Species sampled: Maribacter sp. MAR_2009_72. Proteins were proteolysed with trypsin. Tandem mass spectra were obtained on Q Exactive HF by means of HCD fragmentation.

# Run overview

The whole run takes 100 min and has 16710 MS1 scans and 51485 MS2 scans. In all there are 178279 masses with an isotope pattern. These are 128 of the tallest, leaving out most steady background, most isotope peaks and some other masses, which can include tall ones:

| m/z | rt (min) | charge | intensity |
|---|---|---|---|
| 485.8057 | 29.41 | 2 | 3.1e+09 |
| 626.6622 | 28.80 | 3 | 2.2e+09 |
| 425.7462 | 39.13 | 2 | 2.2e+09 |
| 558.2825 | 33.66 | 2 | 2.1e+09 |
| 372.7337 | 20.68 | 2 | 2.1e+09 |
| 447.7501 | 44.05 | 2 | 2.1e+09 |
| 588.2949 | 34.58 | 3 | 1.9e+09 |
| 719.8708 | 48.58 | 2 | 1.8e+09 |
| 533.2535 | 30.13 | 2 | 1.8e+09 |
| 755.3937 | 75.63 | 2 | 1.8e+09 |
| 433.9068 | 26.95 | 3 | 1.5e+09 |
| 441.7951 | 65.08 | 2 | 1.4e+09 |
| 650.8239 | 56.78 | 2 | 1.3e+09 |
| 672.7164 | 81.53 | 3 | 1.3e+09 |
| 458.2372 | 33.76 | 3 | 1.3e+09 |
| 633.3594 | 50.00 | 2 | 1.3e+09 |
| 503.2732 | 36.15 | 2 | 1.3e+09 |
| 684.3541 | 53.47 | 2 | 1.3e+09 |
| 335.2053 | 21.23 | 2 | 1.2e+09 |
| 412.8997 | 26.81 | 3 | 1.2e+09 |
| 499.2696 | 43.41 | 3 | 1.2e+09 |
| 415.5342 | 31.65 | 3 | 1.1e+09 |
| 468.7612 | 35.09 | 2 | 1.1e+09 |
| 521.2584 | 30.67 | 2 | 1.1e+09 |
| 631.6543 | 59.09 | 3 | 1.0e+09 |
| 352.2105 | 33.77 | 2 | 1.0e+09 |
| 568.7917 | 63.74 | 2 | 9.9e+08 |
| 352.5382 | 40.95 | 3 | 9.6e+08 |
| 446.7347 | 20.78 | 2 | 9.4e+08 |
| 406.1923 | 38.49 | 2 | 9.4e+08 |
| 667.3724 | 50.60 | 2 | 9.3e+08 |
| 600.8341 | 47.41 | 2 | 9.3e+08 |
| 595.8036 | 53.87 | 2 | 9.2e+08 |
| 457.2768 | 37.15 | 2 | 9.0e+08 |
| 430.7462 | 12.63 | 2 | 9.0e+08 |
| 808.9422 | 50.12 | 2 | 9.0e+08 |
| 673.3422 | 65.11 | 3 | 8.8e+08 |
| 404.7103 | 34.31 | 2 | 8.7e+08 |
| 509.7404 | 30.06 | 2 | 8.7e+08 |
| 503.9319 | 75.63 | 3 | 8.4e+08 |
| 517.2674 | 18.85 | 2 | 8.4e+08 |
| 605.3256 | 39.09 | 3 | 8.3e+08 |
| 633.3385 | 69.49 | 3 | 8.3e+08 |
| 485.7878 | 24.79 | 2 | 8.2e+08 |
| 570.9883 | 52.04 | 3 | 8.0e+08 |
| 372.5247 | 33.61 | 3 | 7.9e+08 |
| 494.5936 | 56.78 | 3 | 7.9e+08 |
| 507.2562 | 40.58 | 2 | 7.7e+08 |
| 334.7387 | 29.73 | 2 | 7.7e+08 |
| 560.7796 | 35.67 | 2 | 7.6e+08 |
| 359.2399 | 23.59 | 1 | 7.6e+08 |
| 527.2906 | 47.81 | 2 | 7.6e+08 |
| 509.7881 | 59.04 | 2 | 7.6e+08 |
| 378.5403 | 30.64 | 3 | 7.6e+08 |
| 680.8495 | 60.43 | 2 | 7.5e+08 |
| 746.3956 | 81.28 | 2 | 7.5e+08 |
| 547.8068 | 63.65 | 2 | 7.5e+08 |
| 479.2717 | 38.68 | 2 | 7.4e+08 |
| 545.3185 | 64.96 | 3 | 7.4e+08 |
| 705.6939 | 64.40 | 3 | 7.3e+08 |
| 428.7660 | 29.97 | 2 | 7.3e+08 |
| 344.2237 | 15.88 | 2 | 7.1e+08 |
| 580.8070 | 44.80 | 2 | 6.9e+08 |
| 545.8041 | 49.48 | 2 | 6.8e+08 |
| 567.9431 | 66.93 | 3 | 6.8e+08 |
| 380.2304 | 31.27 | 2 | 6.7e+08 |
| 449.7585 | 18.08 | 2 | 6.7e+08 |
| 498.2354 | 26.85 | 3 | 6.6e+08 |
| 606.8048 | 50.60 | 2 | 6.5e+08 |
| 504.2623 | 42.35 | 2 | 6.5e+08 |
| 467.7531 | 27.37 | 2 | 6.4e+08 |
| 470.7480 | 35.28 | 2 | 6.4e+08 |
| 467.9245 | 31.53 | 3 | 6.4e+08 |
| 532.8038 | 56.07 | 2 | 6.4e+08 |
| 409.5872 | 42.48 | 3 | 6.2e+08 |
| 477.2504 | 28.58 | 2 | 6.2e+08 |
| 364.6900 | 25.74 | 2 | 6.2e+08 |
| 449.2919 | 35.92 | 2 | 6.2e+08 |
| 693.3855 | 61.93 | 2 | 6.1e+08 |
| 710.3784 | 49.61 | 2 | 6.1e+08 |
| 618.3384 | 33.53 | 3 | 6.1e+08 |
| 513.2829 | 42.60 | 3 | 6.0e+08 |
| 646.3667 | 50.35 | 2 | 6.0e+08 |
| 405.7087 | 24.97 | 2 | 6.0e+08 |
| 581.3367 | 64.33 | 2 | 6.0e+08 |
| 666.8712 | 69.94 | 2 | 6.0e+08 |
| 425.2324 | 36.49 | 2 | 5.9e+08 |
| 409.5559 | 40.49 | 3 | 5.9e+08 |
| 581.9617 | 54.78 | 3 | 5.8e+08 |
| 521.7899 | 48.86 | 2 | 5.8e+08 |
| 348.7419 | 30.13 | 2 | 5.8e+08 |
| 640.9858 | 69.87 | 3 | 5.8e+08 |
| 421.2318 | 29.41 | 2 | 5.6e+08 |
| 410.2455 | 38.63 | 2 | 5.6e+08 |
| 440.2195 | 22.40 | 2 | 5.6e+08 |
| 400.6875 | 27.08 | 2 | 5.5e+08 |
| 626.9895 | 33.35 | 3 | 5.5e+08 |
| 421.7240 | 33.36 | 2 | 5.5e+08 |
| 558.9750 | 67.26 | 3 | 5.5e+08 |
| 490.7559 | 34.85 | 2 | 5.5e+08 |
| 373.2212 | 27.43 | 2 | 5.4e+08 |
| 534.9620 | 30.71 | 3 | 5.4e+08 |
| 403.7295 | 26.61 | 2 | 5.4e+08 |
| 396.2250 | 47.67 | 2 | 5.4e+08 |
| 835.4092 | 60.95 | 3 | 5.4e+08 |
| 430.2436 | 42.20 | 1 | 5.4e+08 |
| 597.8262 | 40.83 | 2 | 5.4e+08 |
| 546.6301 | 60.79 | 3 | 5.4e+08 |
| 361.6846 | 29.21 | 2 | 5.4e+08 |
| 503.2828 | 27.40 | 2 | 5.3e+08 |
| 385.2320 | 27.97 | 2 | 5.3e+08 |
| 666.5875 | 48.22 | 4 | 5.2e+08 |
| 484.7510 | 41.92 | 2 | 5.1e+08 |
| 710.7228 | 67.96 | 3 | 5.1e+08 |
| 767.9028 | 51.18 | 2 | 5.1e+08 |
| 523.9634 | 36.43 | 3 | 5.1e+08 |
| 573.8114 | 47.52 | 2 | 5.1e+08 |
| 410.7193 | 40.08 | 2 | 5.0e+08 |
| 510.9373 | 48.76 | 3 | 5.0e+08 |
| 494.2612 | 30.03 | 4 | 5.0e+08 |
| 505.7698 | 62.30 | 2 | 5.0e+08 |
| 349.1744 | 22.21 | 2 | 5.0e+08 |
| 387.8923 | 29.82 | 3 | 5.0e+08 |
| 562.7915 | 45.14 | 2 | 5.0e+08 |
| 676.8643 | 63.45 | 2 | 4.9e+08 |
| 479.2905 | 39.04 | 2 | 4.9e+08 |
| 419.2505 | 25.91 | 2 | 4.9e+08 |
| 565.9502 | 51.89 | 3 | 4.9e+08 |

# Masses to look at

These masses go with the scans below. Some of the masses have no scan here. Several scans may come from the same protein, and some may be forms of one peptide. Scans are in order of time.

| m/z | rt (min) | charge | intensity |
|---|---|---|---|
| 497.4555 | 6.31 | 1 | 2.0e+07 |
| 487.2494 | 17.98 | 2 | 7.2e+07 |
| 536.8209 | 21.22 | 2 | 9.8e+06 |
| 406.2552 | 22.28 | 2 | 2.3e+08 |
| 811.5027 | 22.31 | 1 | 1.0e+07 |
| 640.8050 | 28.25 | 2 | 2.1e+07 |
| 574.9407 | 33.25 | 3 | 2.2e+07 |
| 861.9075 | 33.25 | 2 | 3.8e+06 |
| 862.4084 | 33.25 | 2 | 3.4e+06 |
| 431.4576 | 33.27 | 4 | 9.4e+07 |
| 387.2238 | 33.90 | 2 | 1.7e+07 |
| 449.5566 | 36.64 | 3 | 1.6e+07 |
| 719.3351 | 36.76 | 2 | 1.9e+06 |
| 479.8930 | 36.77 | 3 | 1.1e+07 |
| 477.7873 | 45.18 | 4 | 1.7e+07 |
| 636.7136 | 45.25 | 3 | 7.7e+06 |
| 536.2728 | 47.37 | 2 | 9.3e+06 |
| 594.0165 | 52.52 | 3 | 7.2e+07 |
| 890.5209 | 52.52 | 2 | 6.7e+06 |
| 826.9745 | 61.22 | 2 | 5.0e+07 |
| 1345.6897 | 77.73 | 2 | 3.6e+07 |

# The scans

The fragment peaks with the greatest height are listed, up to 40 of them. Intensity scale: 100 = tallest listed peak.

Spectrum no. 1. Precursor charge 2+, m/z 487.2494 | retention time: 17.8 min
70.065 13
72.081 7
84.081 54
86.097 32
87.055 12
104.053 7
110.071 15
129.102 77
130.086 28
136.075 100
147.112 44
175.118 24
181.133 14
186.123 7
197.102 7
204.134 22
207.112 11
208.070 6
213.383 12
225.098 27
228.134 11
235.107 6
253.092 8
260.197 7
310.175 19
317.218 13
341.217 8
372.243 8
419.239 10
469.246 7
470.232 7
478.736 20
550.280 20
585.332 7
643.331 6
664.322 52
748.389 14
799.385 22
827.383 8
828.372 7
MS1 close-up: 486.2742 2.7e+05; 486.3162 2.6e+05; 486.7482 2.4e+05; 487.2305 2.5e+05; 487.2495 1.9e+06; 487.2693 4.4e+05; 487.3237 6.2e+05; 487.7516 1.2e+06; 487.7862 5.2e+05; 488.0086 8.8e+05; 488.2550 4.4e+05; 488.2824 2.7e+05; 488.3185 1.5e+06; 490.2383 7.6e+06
First choice: RVYMNYK, 0.65 / something else, 0.35
From: Pyruvate kinase (pyk, A0ABU7IQZ4, Maribacter cobaltidurans), if the peptide is right
Peak identities:
72.081	Imm-V
84.081	Imm-K-17
87.055	Imm-N
104.053	Imm-M
129.102	y(1)-18
130.086	y(1)-17
136.075	Imm-Y
147.112	y(1)
310.175	y(2)
419.239	b(3)
478.736	precursor-17^2
550.280	b(4)
664.322	b(5)
799.385	a(6)
827.383	b(6)

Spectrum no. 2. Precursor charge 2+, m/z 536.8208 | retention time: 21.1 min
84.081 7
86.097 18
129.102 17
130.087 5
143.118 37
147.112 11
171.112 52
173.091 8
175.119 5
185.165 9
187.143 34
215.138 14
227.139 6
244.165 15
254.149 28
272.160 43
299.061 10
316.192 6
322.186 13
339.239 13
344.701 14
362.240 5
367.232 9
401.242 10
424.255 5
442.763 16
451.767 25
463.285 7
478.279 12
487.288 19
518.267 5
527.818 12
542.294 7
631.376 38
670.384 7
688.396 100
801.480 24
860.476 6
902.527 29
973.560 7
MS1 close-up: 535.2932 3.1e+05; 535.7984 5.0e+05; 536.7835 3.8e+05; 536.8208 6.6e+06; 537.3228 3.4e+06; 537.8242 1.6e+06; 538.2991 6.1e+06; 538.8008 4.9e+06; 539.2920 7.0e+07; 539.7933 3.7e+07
First choice: VATLGPATSKK, 0.99
From: Pyruvate kinase (pyk, A0ABU7IQZ4, Maribacter cobaltidurans)
Peak identities:
84.081	Imm-K-17
86.097	Imm-L/I
129.102	y(1)-18
130.087	y(1)-17
143.118	a(2)
147.112	y(1)
171.112	b(2)
173.091	internal-AT
187.143	internal-TL-28
215.138	internal-TL
244.165	a(3)
254.149	b(3)-18
272.160	b(3)
316.192	y(6)^2
344.701	y(7)^2
362.240	y(3)
367.232	b(4)-18
401.242	y(8)^2
424.255	b(5)-18
442.763	y(9)-18^2
451.767	y(9)^2
463.285	y(4)
478.279	y(10)-18^2
487.288	y(10)^2
527.818	precursor-18^2
631.376	y(6)
670.384	y(7)-18
688.396	y(7)
801.480	y(8)
902.527	y(9)
973.560	y(10)

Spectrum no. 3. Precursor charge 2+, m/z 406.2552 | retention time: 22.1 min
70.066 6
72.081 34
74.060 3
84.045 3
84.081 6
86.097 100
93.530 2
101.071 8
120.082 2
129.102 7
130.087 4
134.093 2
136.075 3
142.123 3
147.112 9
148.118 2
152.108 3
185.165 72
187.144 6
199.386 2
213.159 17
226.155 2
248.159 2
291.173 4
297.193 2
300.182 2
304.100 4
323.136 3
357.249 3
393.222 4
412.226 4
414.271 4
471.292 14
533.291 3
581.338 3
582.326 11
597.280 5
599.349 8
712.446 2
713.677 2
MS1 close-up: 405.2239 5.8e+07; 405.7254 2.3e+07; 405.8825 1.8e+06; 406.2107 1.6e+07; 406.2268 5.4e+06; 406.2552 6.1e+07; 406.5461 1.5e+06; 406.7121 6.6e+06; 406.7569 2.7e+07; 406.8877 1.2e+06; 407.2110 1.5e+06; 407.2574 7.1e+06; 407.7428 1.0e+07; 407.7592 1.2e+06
First choice: VIQGGPLK, 0.99
From: Pyruvate kinase (pyk, A0ABU7IQZ4, Maribacter cobaltidurans)
Peak identities:
70.066	Imm-P
72.081	Imm-V
84.045	Imm-Q-17
84.081	Imm-K-17
86.097	Imm-L/I
101.071	Imm-Q
129.102	y(1)-18
130.087	y(1)-17
147.112	y(1)
185.165	a(2)
213.159	b(2)
300.182	y(6)^2
357.249	y(3)
414.271	y(4)
471.292	y(5)
582.326	y(6)-17
599.349	y(6)

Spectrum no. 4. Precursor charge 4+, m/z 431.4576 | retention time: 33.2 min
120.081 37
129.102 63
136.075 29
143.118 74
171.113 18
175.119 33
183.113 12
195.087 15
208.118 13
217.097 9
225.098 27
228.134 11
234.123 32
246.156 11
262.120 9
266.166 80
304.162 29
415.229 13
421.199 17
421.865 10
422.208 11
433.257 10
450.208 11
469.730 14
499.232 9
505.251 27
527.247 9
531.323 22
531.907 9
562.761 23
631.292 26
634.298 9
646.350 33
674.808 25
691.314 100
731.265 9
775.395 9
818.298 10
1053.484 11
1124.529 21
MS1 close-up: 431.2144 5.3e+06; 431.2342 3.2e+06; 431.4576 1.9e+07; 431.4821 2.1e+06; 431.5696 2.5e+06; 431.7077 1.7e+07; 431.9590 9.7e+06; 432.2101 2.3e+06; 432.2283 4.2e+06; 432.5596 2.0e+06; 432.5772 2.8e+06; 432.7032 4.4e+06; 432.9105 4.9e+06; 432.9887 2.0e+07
First choice: INFSHADYEDVKER, 0.99
From: Pyruvate kinase (pyk, A0ABU7IQZ4, Maribacter cobaltidurans)
Peak identities:
120.081	Imm-F
136.075	Imm-Y
175.119	y(1)
208.118	y(3)-17^2
225.098	internal-SH
228.134	b(2)
234.123	internal-NF-28
262.120	internal-NF
266.166	y(4)^2
304.162	y(2)
415.229	y(3)-17
421.199	y(10)^3
450.208	y(11)^3
469.730	y(7)^2
499.232	y(12)^3
527.247	y(8)^2
531.323	y(4)
562.761	y(9)^2
631.292	y(10)^2
646.350	y(5)
674.808	y(11)^2
775.395	y(6)
1053.484	y(8)
1124.529	y(9)

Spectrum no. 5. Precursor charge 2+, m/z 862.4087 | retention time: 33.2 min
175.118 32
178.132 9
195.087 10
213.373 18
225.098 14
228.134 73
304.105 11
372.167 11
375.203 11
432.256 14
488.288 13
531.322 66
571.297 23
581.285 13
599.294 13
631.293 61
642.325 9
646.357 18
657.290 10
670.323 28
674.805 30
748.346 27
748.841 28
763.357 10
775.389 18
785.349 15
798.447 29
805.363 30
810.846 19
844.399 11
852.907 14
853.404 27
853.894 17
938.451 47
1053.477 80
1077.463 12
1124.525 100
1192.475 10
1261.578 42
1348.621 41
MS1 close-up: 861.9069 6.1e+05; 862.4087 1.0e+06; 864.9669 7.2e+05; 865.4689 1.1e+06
First choice: INFSHADYEDVKER as its M+1 isotope, 0.99
From: Pyruvate kinase (pyk, A0ABU7IQZ4, Maribacter cobaltidurans)
Peak identities:
175.118	y(1)
225.098	internal-SH
228.134	b(2)
372.167	internal-FSH
375.203	b(3)
432.256	y(3)
531.322	y(4)
571.297	a(5)
581.285	b(5)-18
599.294	b(5)
631.293	y(10)^2
646.357	y(5)
670.323	b(6)
674.805	y(11)^2
748.346	y(12)^2
775.389	y(6)
785.349	b(7)
805.363	y(13)^2
852.907	precursor-18^2
853.404	precursor-17^2
938.451	y(7)
1053.477	y(8)
1077.463	b(9)
1124.525	y(9)
1192.475	b(10)
1261.578	y(10)
1348.621	y(11)

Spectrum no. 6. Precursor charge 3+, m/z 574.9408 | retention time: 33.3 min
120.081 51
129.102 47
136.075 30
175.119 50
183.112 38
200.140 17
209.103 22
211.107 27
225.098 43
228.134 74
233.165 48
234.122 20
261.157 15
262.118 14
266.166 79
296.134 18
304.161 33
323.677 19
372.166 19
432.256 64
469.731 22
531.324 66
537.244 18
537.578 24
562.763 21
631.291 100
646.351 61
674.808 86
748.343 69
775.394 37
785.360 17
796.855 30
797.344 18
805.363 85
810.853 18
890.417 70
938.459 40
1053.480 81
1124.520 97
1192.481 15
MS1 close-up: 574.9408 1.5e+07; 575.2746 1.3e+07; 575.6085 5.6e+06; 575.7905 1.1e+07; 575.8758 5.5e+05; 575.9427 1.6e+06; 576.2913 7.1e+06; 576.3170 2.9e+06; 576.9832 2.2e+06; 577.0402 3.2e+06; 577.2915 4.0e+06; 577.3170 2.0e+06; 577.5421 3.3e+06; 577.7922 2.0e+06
Same neutral mass as scan 4, at another charge and at about the same time. The peaks in common include that scan's y(5), y(6), y(7)^2, y(8), y(9), y(9)^2, y(10)^2 and y(11)^2.
First choice: INFSHADYEDVKER, 0.99
From: Pyruvate kinase (pyk, A0ABU7IQZ4, Maribacter cobaltidurans)
Peak identities:
120.081	Imm-F
136.075	Imm-Y
175.119	y(1)
200.140	a(2)
209.103	internal-HA
211.107	b(2)-17
225.098	internal-SH
228.134	b(2)
234.122	internal-NF-28
262.118	internal-NF
266.166	y(4)^2
296.134	internal-SHA
304.161	y(2)
323.677	y(5)^2
372.166	internal-FSH
432.256	y(3)
469.731	y(7)^2
531.324	y(4)
537.244	y(13)^3
537.578	y(13)^3 isotope
562.763	y(9)^2
631.291	y(10)^2
646.351	y(5)
674.808	y(11)^2
748.343	y(12)^2
775.394	y(6)
785.360	b(7)
796.855	y(13)-17^2
805.363	y(13)^2
938.459	y(7)
1053.480	y(8)
1124.520	y(9)
1192.481	b(10)

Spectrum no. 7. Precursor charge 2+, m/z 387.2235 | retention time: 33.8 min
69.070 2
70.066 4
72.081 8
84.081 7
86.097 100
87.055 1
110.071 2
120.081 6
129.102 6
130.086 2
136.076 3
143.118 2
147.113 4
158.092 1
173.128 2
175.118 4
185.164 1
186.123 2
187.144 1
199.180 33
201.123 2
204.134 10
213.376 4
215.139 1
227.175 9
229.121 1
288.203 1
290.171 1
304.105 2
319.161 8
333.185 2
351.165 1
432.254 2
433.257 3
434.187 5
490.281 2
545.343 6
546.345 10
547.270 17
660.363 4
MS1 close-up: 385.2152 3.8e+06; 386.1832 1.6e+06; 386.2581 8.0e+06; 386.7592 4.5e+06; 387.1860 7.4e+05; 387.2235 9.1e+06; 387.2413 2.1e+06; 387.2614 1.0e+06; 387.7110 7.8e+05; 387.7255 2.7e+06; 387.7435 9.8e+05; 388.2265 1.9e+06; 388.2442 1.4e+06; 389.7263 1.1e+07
First choice: ILLDDGK, 0.70 / LLLDDGK, 0.25
From: Pyruvate kinase (pyk, A0ABU7IQZ4, Maribacter cobaltidurans)
Peak identities, taking the likeliest candidate:
84.081	Imm-K-17
86.097	Imm-L/I
129.102	y(1)-18
130.086	y(1)-17
147.113	y(1)
186.123	y(2)-18
199.180	a(2)
204.134	y(2)
227.175	b(2)
319.161	y(3)
434.187	y(4)
547.270	y(5)

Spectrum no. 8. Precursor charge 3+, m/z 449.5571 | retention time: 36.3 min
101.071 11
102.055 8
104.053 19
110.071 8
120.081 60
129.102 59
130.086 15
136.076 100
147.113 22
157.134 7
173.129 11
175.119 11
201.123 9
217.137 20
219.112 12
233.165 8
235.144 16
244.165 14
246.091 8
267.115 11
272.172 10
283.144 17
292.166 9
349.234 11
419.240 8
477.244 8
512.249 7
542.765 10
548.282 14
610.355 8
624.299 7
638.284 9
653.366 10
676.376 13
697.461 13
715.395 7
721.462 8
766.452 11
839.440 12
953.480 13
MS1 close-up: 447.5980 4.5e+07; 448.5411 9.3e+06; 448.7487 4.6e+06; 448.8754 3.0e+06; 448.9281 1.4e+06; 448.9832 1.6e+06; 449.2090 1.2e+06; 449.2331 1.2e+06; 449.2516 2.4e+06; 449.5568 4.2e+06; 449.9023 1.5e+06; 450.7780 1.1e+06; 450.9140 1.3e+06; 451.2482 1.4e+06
First choice: VYMNYKEFPR, 0.99
From: Pyruvate kinase (pyk, A0ABU7IQZ4, Maribacter cobaltidurans)
Peak identities:
102.055	Imm-E
104.053	Imm-M
120.081	Imm-F
136.076	Imm-Y
175.119	y(1)
235.144	a(2)
246.091	internal-MN
272.172	y(2)
292.166	internal-YK
419.240	y(3)
477.244	y(7)^2
542.765	y(8)^2
548.282	y(4)
624.299	y(9)^2
676.376	y(5)
839.440	y(6)
953.480	y(7)

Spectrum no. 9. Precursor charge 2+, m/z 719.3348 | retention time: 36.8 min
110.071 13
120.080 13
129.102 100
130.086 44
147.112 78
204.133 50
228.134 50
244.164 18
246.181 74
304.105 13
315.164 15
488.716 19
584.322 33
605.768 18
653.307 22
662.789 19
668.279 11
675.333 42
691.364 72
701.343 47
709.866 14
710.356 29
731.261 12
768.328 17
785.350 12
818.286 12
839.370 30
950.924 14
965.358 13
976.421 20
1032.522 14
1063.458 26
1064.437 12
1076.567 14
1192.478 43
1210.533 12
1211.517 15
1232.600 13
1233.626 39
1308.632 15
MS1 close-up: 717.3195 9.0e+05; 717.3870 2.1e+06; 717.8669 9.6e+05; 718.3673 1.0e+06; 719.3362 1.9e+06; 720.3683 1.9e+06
Relative to scan 6, the neutral mass is about 285.15 Da lighter. Recurring here: scan 6's b(2), b(7) and b(10). Shifted by that mass: scan 6's y(3) to 147.112 (y(1) here), y(4) to 246.181 (y(2) here), y(7) to 653.307 (y(5) here), y(8) to 768.328 (y(6) here), y(9) to 839.370 (y(7) here).
First choice: INFSHADYEDVK, 0.99
From: Pyruvate kinase (pyk, A0ABU7IQZ4, Maribacter cobaltidurans)
Peak identities:
110.071	Imm-H
120.080	Imm-F
129.102	y(1)-18
130.086	y(1)-17
147.112	y(1)
228.134	b(2)
246.181	y(2)
488.716	y(8)^2
605.768	y(10)^2
653.307	y(5)
662.789	y(11)^2
768.328	y(6)
785.350	b(7)
839.370	y(7)
976.421	y(8)
1063.458	y(9)
1192.478	b(10)
1210.533	y(10)

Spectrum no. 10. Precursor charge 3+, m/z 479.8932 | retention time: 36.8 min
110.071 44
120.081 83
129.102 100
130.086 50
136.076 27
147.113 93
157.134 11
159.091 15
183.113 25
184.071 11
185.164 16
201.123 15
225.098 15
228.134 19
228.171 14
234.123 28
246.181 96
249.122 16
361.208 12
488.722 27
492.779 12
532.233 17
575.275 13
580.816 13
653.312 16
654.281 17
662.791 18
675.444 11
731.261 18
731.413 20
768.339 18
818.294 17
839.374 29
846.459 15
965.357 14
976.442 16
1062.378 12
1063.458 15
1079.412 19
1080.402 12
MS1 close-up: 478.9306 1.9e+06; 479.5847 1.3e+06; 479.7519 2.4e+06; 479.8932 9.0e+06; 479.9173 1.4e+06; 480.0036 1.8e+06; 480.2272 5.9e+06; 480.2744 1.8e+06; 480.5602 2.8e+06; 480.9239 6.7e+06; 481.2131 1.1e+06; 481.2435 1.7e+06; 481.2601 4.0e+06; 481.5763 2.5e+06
Same neutral mass as scan 9, at another charge and at about the same time. Shared peaks include scan 9's y(2), y(5), y(6), y(7), y(8), y(8)^2, y(9) and y(11)^2.
First choice: INFSHADYEDVK, 0.99
From: Pyruvate kinase (pyk, A0ABU7IQZ4, Maribacter cobaltidurans)
Peak identities:
110.071	Imm-H
120.081	Imm-F
129.102	y(1)-18
130.086	y(1)-17
136.076	Imm-Y
147.113	y(1)
225.098	internal-SH
228.134	b(2)
228.171	y(2)-18
246.181	y(2)
361.208	y(3)
488.722	y(8)^2
532.233	y(9)^2
653.312	y(5)
654.281	y(11)-17^2
662.791	y(11)^2
768.339	y(6)
839.374	y(7)
976.442	y(8)
1063.458	y(9)

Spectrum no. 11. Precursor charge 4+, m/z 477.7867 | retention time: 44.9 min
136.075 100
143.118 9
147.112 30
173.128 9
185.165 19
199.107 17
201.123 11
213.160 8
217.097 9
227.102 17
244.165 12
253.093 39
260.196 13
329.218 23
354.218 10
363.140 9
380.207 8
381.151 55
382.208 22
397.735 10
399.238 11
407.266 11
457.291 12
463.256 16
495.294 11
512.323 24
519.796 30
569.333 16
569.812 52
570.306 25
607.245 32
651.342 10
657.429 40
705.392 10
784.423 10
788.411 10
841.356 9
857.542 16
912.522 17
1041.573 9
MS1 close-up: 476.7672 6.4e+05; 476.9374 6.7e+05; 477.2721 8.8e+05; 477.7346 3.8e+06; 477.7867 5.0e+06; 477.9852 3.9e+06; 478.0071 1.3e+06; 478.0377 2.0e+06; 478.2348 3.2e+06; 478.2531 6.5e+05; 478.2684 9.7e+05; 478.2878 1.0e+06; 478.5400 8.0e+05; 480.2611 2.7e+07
First choice: KGVNLPNTNISLPALTKK, 0.90
From: Pyruvate kinase (pyk, A0ABU7IQZ4, Maribacter cobaltidurans)
Peak identities:
147.112	y(1)
329.218	y(6)^2
382.208	b(4)-17
399.238	b(4)
495.294	b(5)-17
512.323	b(5)
569.812	b(11)^2
657.429	y(6)
705.392	b(7)-18
857.542	y(8)
Looks chimeric with: DHQPEYPEKDVYFLK, charge 4, m/z 477.74; its peaks: b(2) 253.093, y(2) 260.196, b(3) 381.151, y(3) 407.266, b(5) 607.245, y(6) 784.423, y(7) 912.522

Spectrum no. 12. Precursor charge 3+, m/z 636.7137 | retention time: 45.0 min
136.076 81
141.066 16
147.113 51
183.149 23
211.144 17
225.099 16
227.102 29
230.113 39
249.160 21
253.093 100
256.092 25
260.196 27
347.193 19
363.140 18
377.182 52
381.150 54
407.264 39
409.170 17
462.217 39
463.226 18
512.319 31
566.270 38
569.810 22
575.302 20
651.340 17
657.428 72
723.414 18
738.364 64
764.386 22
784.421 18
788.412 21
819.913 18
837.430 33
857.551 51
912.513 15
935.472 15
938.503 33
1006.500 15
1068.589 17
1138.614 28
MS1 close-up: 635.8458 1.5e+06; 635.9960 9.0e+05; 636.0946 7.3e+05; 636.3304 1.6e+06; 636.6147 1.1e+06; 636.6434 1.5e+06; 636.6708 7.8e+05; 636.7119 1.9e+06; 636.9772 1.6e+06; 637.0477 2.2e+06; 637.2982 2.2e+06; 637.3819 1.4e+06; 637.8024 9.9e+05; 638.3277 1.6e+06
Same neutral mass as scan 11, in a different charge state and at about the same time. Shared peaks include that scan's b(5), b(11)^2, y(1), y(6) and y(8).
First choice: KGVNLPNTNISLPALTKK, 0.90
From: Pyruvate kinase (pyk, A0ABU7IQZ4, Maribacter cobaltidurans)
Peak identities:
147.113	y(1)
512.319	b(5)
569.810	b(11)^2
657.428	y(6)
723.414	b(7)
857.551	y(8)
938.503	b(9)
1138.614	b(11)
Looks chimeric with: DHQPEYPEKDVYFLK, charge 3, m/z 636.64; its peaks: b(2) 253.093, y(2) 260.196, b(3) 381.150, y(3) 407.264, y(6) 784.421, y(7) 912.513

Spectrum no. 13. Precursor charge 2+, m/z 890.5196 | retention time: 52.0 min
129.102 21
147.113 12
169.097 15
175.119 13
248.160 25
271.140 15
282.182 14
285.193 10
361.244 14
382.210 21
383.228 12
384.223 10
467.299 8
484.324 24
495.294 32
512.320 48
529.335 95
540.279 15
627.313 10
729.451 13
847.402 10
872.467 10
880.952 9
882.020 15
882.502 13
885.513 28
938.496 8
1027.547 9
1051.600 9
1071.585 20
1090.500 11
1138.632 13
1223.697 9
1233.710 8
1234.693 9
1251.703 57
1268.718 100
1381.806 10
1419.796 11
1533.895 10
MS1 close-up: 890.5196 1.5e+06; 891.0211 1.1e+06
Relative to scan 11, the neutral mass is about 128.09 Da lighter. Shared peaks include that scan's b(5) and y(1). Shifted by that mass: that scan's y(6) to 529.335 (y(5) here), y(8) to 729.451 (y(7) here).
First choice: KGVNLPNTNISLPALTK, 0.99
From: Pyruvate kinase (pyk, A0ABU7IQZ4, Maribacter cobaltidurans)
Peak identities:
129.102	y(1)-18
147.113	y(1)
169.097	b(2)-17
248.160	y(2)
271.140	internal-GVN
282.182	internal-LPA
285.193	b(3)
361.244	y(3)
382.210	b(4)-17
383.228	internal-PALT
384.223	internal-GVNL
484.324	a(5)
495.294	b(5)-17
512.320	b(5)
529.335	y(5)
540.279	internal-PNTNI
627.313	internal-PNTNIS
729.451	y(7)
938.496	b(9)
1051.600	b(10)
1138.632	b(11)
1234.693	b(12)-17
1251.703	b(12)
1268.718	y(12)
1381.806	y(13)
1419.796	b(14)

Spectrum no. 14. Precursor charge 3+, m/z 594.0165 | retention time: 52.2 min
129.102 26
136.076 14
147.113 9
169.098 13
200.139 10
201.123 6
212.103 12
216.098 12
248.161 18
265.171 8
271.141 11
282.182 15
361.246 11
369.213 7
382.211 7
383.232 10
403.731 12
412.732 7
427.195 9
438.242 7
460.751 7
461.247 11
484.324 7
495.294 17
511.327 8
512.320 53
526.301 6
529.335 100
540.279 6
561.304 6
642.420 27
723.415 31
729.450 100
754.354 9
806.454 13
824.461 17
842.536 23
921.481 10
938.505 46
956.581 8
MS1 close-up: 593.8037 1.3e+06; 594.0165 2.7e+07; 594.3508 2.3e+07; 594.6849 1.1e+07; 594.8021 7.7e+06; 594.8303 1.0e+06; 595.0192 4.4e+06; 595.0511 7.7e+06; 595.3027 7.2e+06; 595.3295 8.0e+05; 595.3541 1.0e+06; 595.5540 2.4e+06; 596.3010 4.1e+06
The same neutral mass as scan 13, in a different charge state and at about the same time. Shared peaks include scan 13's b(5), b(9), y(1), y(2), y(3), y(5) and y(7).
First choice: KGVNLPNTNISLPALTK, 0.99
From: Pyruvate kinase (pyk, A0ABU7IQZ4, Maribacter cobaltidurans)
Peak identities:
129.102	y(1)-18
147.113	y(1)
169.098	b(2)-17
201.123	internal-IS
212.103	internal-PN
216.098	internal-NT
248.161	y(2)
265.171	y(5)^2
271.141	internal-GVN
282.182	internal-LPA
361.246	y(3)
369.213	internal-SLPA
382.211	b(4)-17
383.232	internal-PALT
403.731	b(8)-18^2
412.732	b(8)^2
427.195	internal-PNTN
460.751	b(9)-18^2
461.247	b(9)-17^2
484.324	a(5)
495.294	b(5)-17
511.327	y(5)-18
512.320	b(5)
526.301	b(10)^2
529.335	y(5)
540.279	internal-PNTNI
561.304	b(11)-17^2
642.420	y(6)
723.415	b(7)
729.450	y(7)
806.454	b(8)-18
824.461	b(8)
842.536	y(8)
921.481	b(9)-17
938.505	b(9)
956.581	y(9)

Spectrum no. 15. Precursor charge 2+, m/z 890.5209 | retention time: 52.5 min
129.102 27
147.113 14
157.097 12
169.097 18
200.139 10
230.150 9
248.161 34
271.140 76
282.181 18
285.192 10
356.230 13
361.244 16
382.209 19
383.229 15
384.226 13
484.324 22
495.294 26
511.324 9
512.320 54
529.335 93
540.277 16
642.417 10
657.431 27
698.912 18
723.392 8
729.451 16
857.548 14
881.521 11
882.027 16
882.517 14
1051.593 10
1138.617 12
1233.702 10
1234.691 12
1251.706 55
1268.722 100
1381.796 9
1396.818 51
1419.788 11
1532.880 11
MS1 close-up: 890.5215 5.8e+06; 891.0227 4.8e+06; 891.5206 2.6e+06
Same neutral mass as scan 14, in a different charge state and at about the same time. Shared peaks include scan 14's b(5), y(1), y(2), y(3), y(5), y(6) and y(7).
First choice: KGVNLPNTNISLPALTK, 0.99
From: Pyruvate kinase (pyk, A0ABU7IQZ4, Maribacter cobaltidurans)
Peak identities:
129.102	y(1)-18
147.113	y(1)
157.097	internal-GV
169.097	b(2)-17
230.150	y(2)-18
248.161	y(2)
271.140	internal-GVN
282.181	internal-LPA
285.192	b(3)
361.244	y(3)
382.209	b(4)-17
383.229	internal-PALT
384.226	internal-GVNL
484.324	a(5)
495.294	b(5)-17
511.324	y(5)-18
512.320	b(5)
529.335	y(5)
540.277	internal-PNTNI
642.417	y(6)
729.451	y(7)
881.521	precursor-18^2
882.027	precursor-18^2 isotope
1051.593	b(10)
1138.617	b(11)
1233.702	b(12)-18
1234.691	b(12)-17
1251.706	b(12)
1268.722	y(12)
1381.796	y(13)
1419.788	b(14)
1532.880	b(15)

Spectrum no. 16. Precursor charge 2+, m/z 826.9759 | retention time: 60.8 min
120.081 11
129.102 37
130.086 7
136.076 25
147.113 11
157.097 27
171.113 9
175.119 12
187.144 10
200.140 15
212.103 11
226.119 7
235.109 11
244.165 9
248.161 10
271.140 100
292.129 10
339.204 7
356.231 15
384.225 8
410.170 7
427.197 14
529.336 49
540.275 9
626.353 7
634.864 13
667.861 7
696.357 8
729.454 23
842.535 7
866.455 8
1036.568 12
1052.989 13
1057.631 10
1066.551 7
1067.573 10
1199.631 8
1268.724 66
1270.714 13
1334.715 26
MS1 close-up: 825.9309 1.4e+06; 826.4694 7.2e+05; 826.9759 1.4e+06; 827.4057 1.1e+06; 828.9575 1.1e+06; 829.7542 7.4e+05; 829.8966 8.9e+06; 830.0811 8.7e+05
First choice: GVNLPNTNISLPALTK as its M+1 isotope, 0.99
From: Pyruvate kinase (pyk, A0ABU7IQZ4, Maribacter cobaltidurans)
Peak identities:
129.102	a(2)
130.086	y(1)-17
147.113	y(1)
157.097	b(2)
212.103	internal-PN
248.161	y(2)
271.140	b(3)
356.231	a(4)
384.225	b(4)
427.197	internal-PNTN
529.336	y(5)
540.275	internal-PNTNI
626.353	y(12)-17^2
634.864	y(12)^2
729.454	y(7)
842.535	y(8)
1057.631	y(10)
1268.724	y(12)

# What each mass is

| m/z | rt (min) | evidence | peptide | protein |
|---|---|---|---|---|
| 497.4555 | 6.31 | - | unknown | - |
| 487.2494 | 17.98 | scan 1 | RVYMNYK (uncertain) | pyk, if the peptide is right |
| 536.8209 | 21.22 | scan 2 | VATLGPATSKK | pyk |
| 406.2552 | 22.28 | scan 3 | VIQGGPLK | pyk |
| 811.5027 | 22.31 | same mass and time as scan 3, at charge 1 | VIQGGPLK | pyk |
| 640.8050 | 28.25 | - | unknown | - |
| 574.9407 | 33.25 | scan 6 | INFSHADYEDVKER | pyk |
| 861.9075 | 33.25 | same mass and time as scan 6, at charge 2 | INFSHADYEDVKER | pyk |
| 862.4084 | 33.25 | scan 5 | INFSHADYEDVKER as its M+1 isotope | pyk |
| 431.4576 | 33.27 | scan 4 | INFSHADYEDVKER | pyk |
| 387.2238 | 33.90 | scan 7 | ILLDDGK (I or L uncertain) | pyk |
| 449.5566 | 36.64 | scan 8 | VYMNYKEFPR | pyk |
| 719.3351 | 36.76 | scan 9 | INFSHADYEDVK | pyk |
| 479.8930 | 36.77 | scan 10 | INFSHADYEDVK | pyk |
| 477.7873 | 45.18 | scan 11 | KGVNLPNTNISLPALTKK | pyk |
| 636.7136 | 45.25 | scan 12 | KGVNLPNTNISLPALTKK | pyk |
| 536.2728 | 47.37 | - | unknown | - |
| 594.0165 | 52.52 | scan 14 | KGVNLPNTNISLPALTK | pyk |
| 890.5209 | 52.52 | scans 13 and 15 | KGVNLPNTNISLPALTK | pyk |
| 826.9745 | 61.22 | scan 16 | GVNLPNTNISLPALTK as its M+1 isotope | pyk |
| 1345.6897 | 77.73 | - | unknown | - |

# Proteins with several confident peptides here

- Scans 2, 3, 4, 5, 6, 7, 8, 9, 10, 11, 12, 13, 14, 15 and 16: 9 peptides of Pyruvate kinase (pyk, A0ABU7IQZ4, Maribacter cobaltidurans). These scans cover residues 10-20, 36-49, 107-116, 124-130, 148-155 and 158-175 of its 480 residues. Scan 1 may belong here too.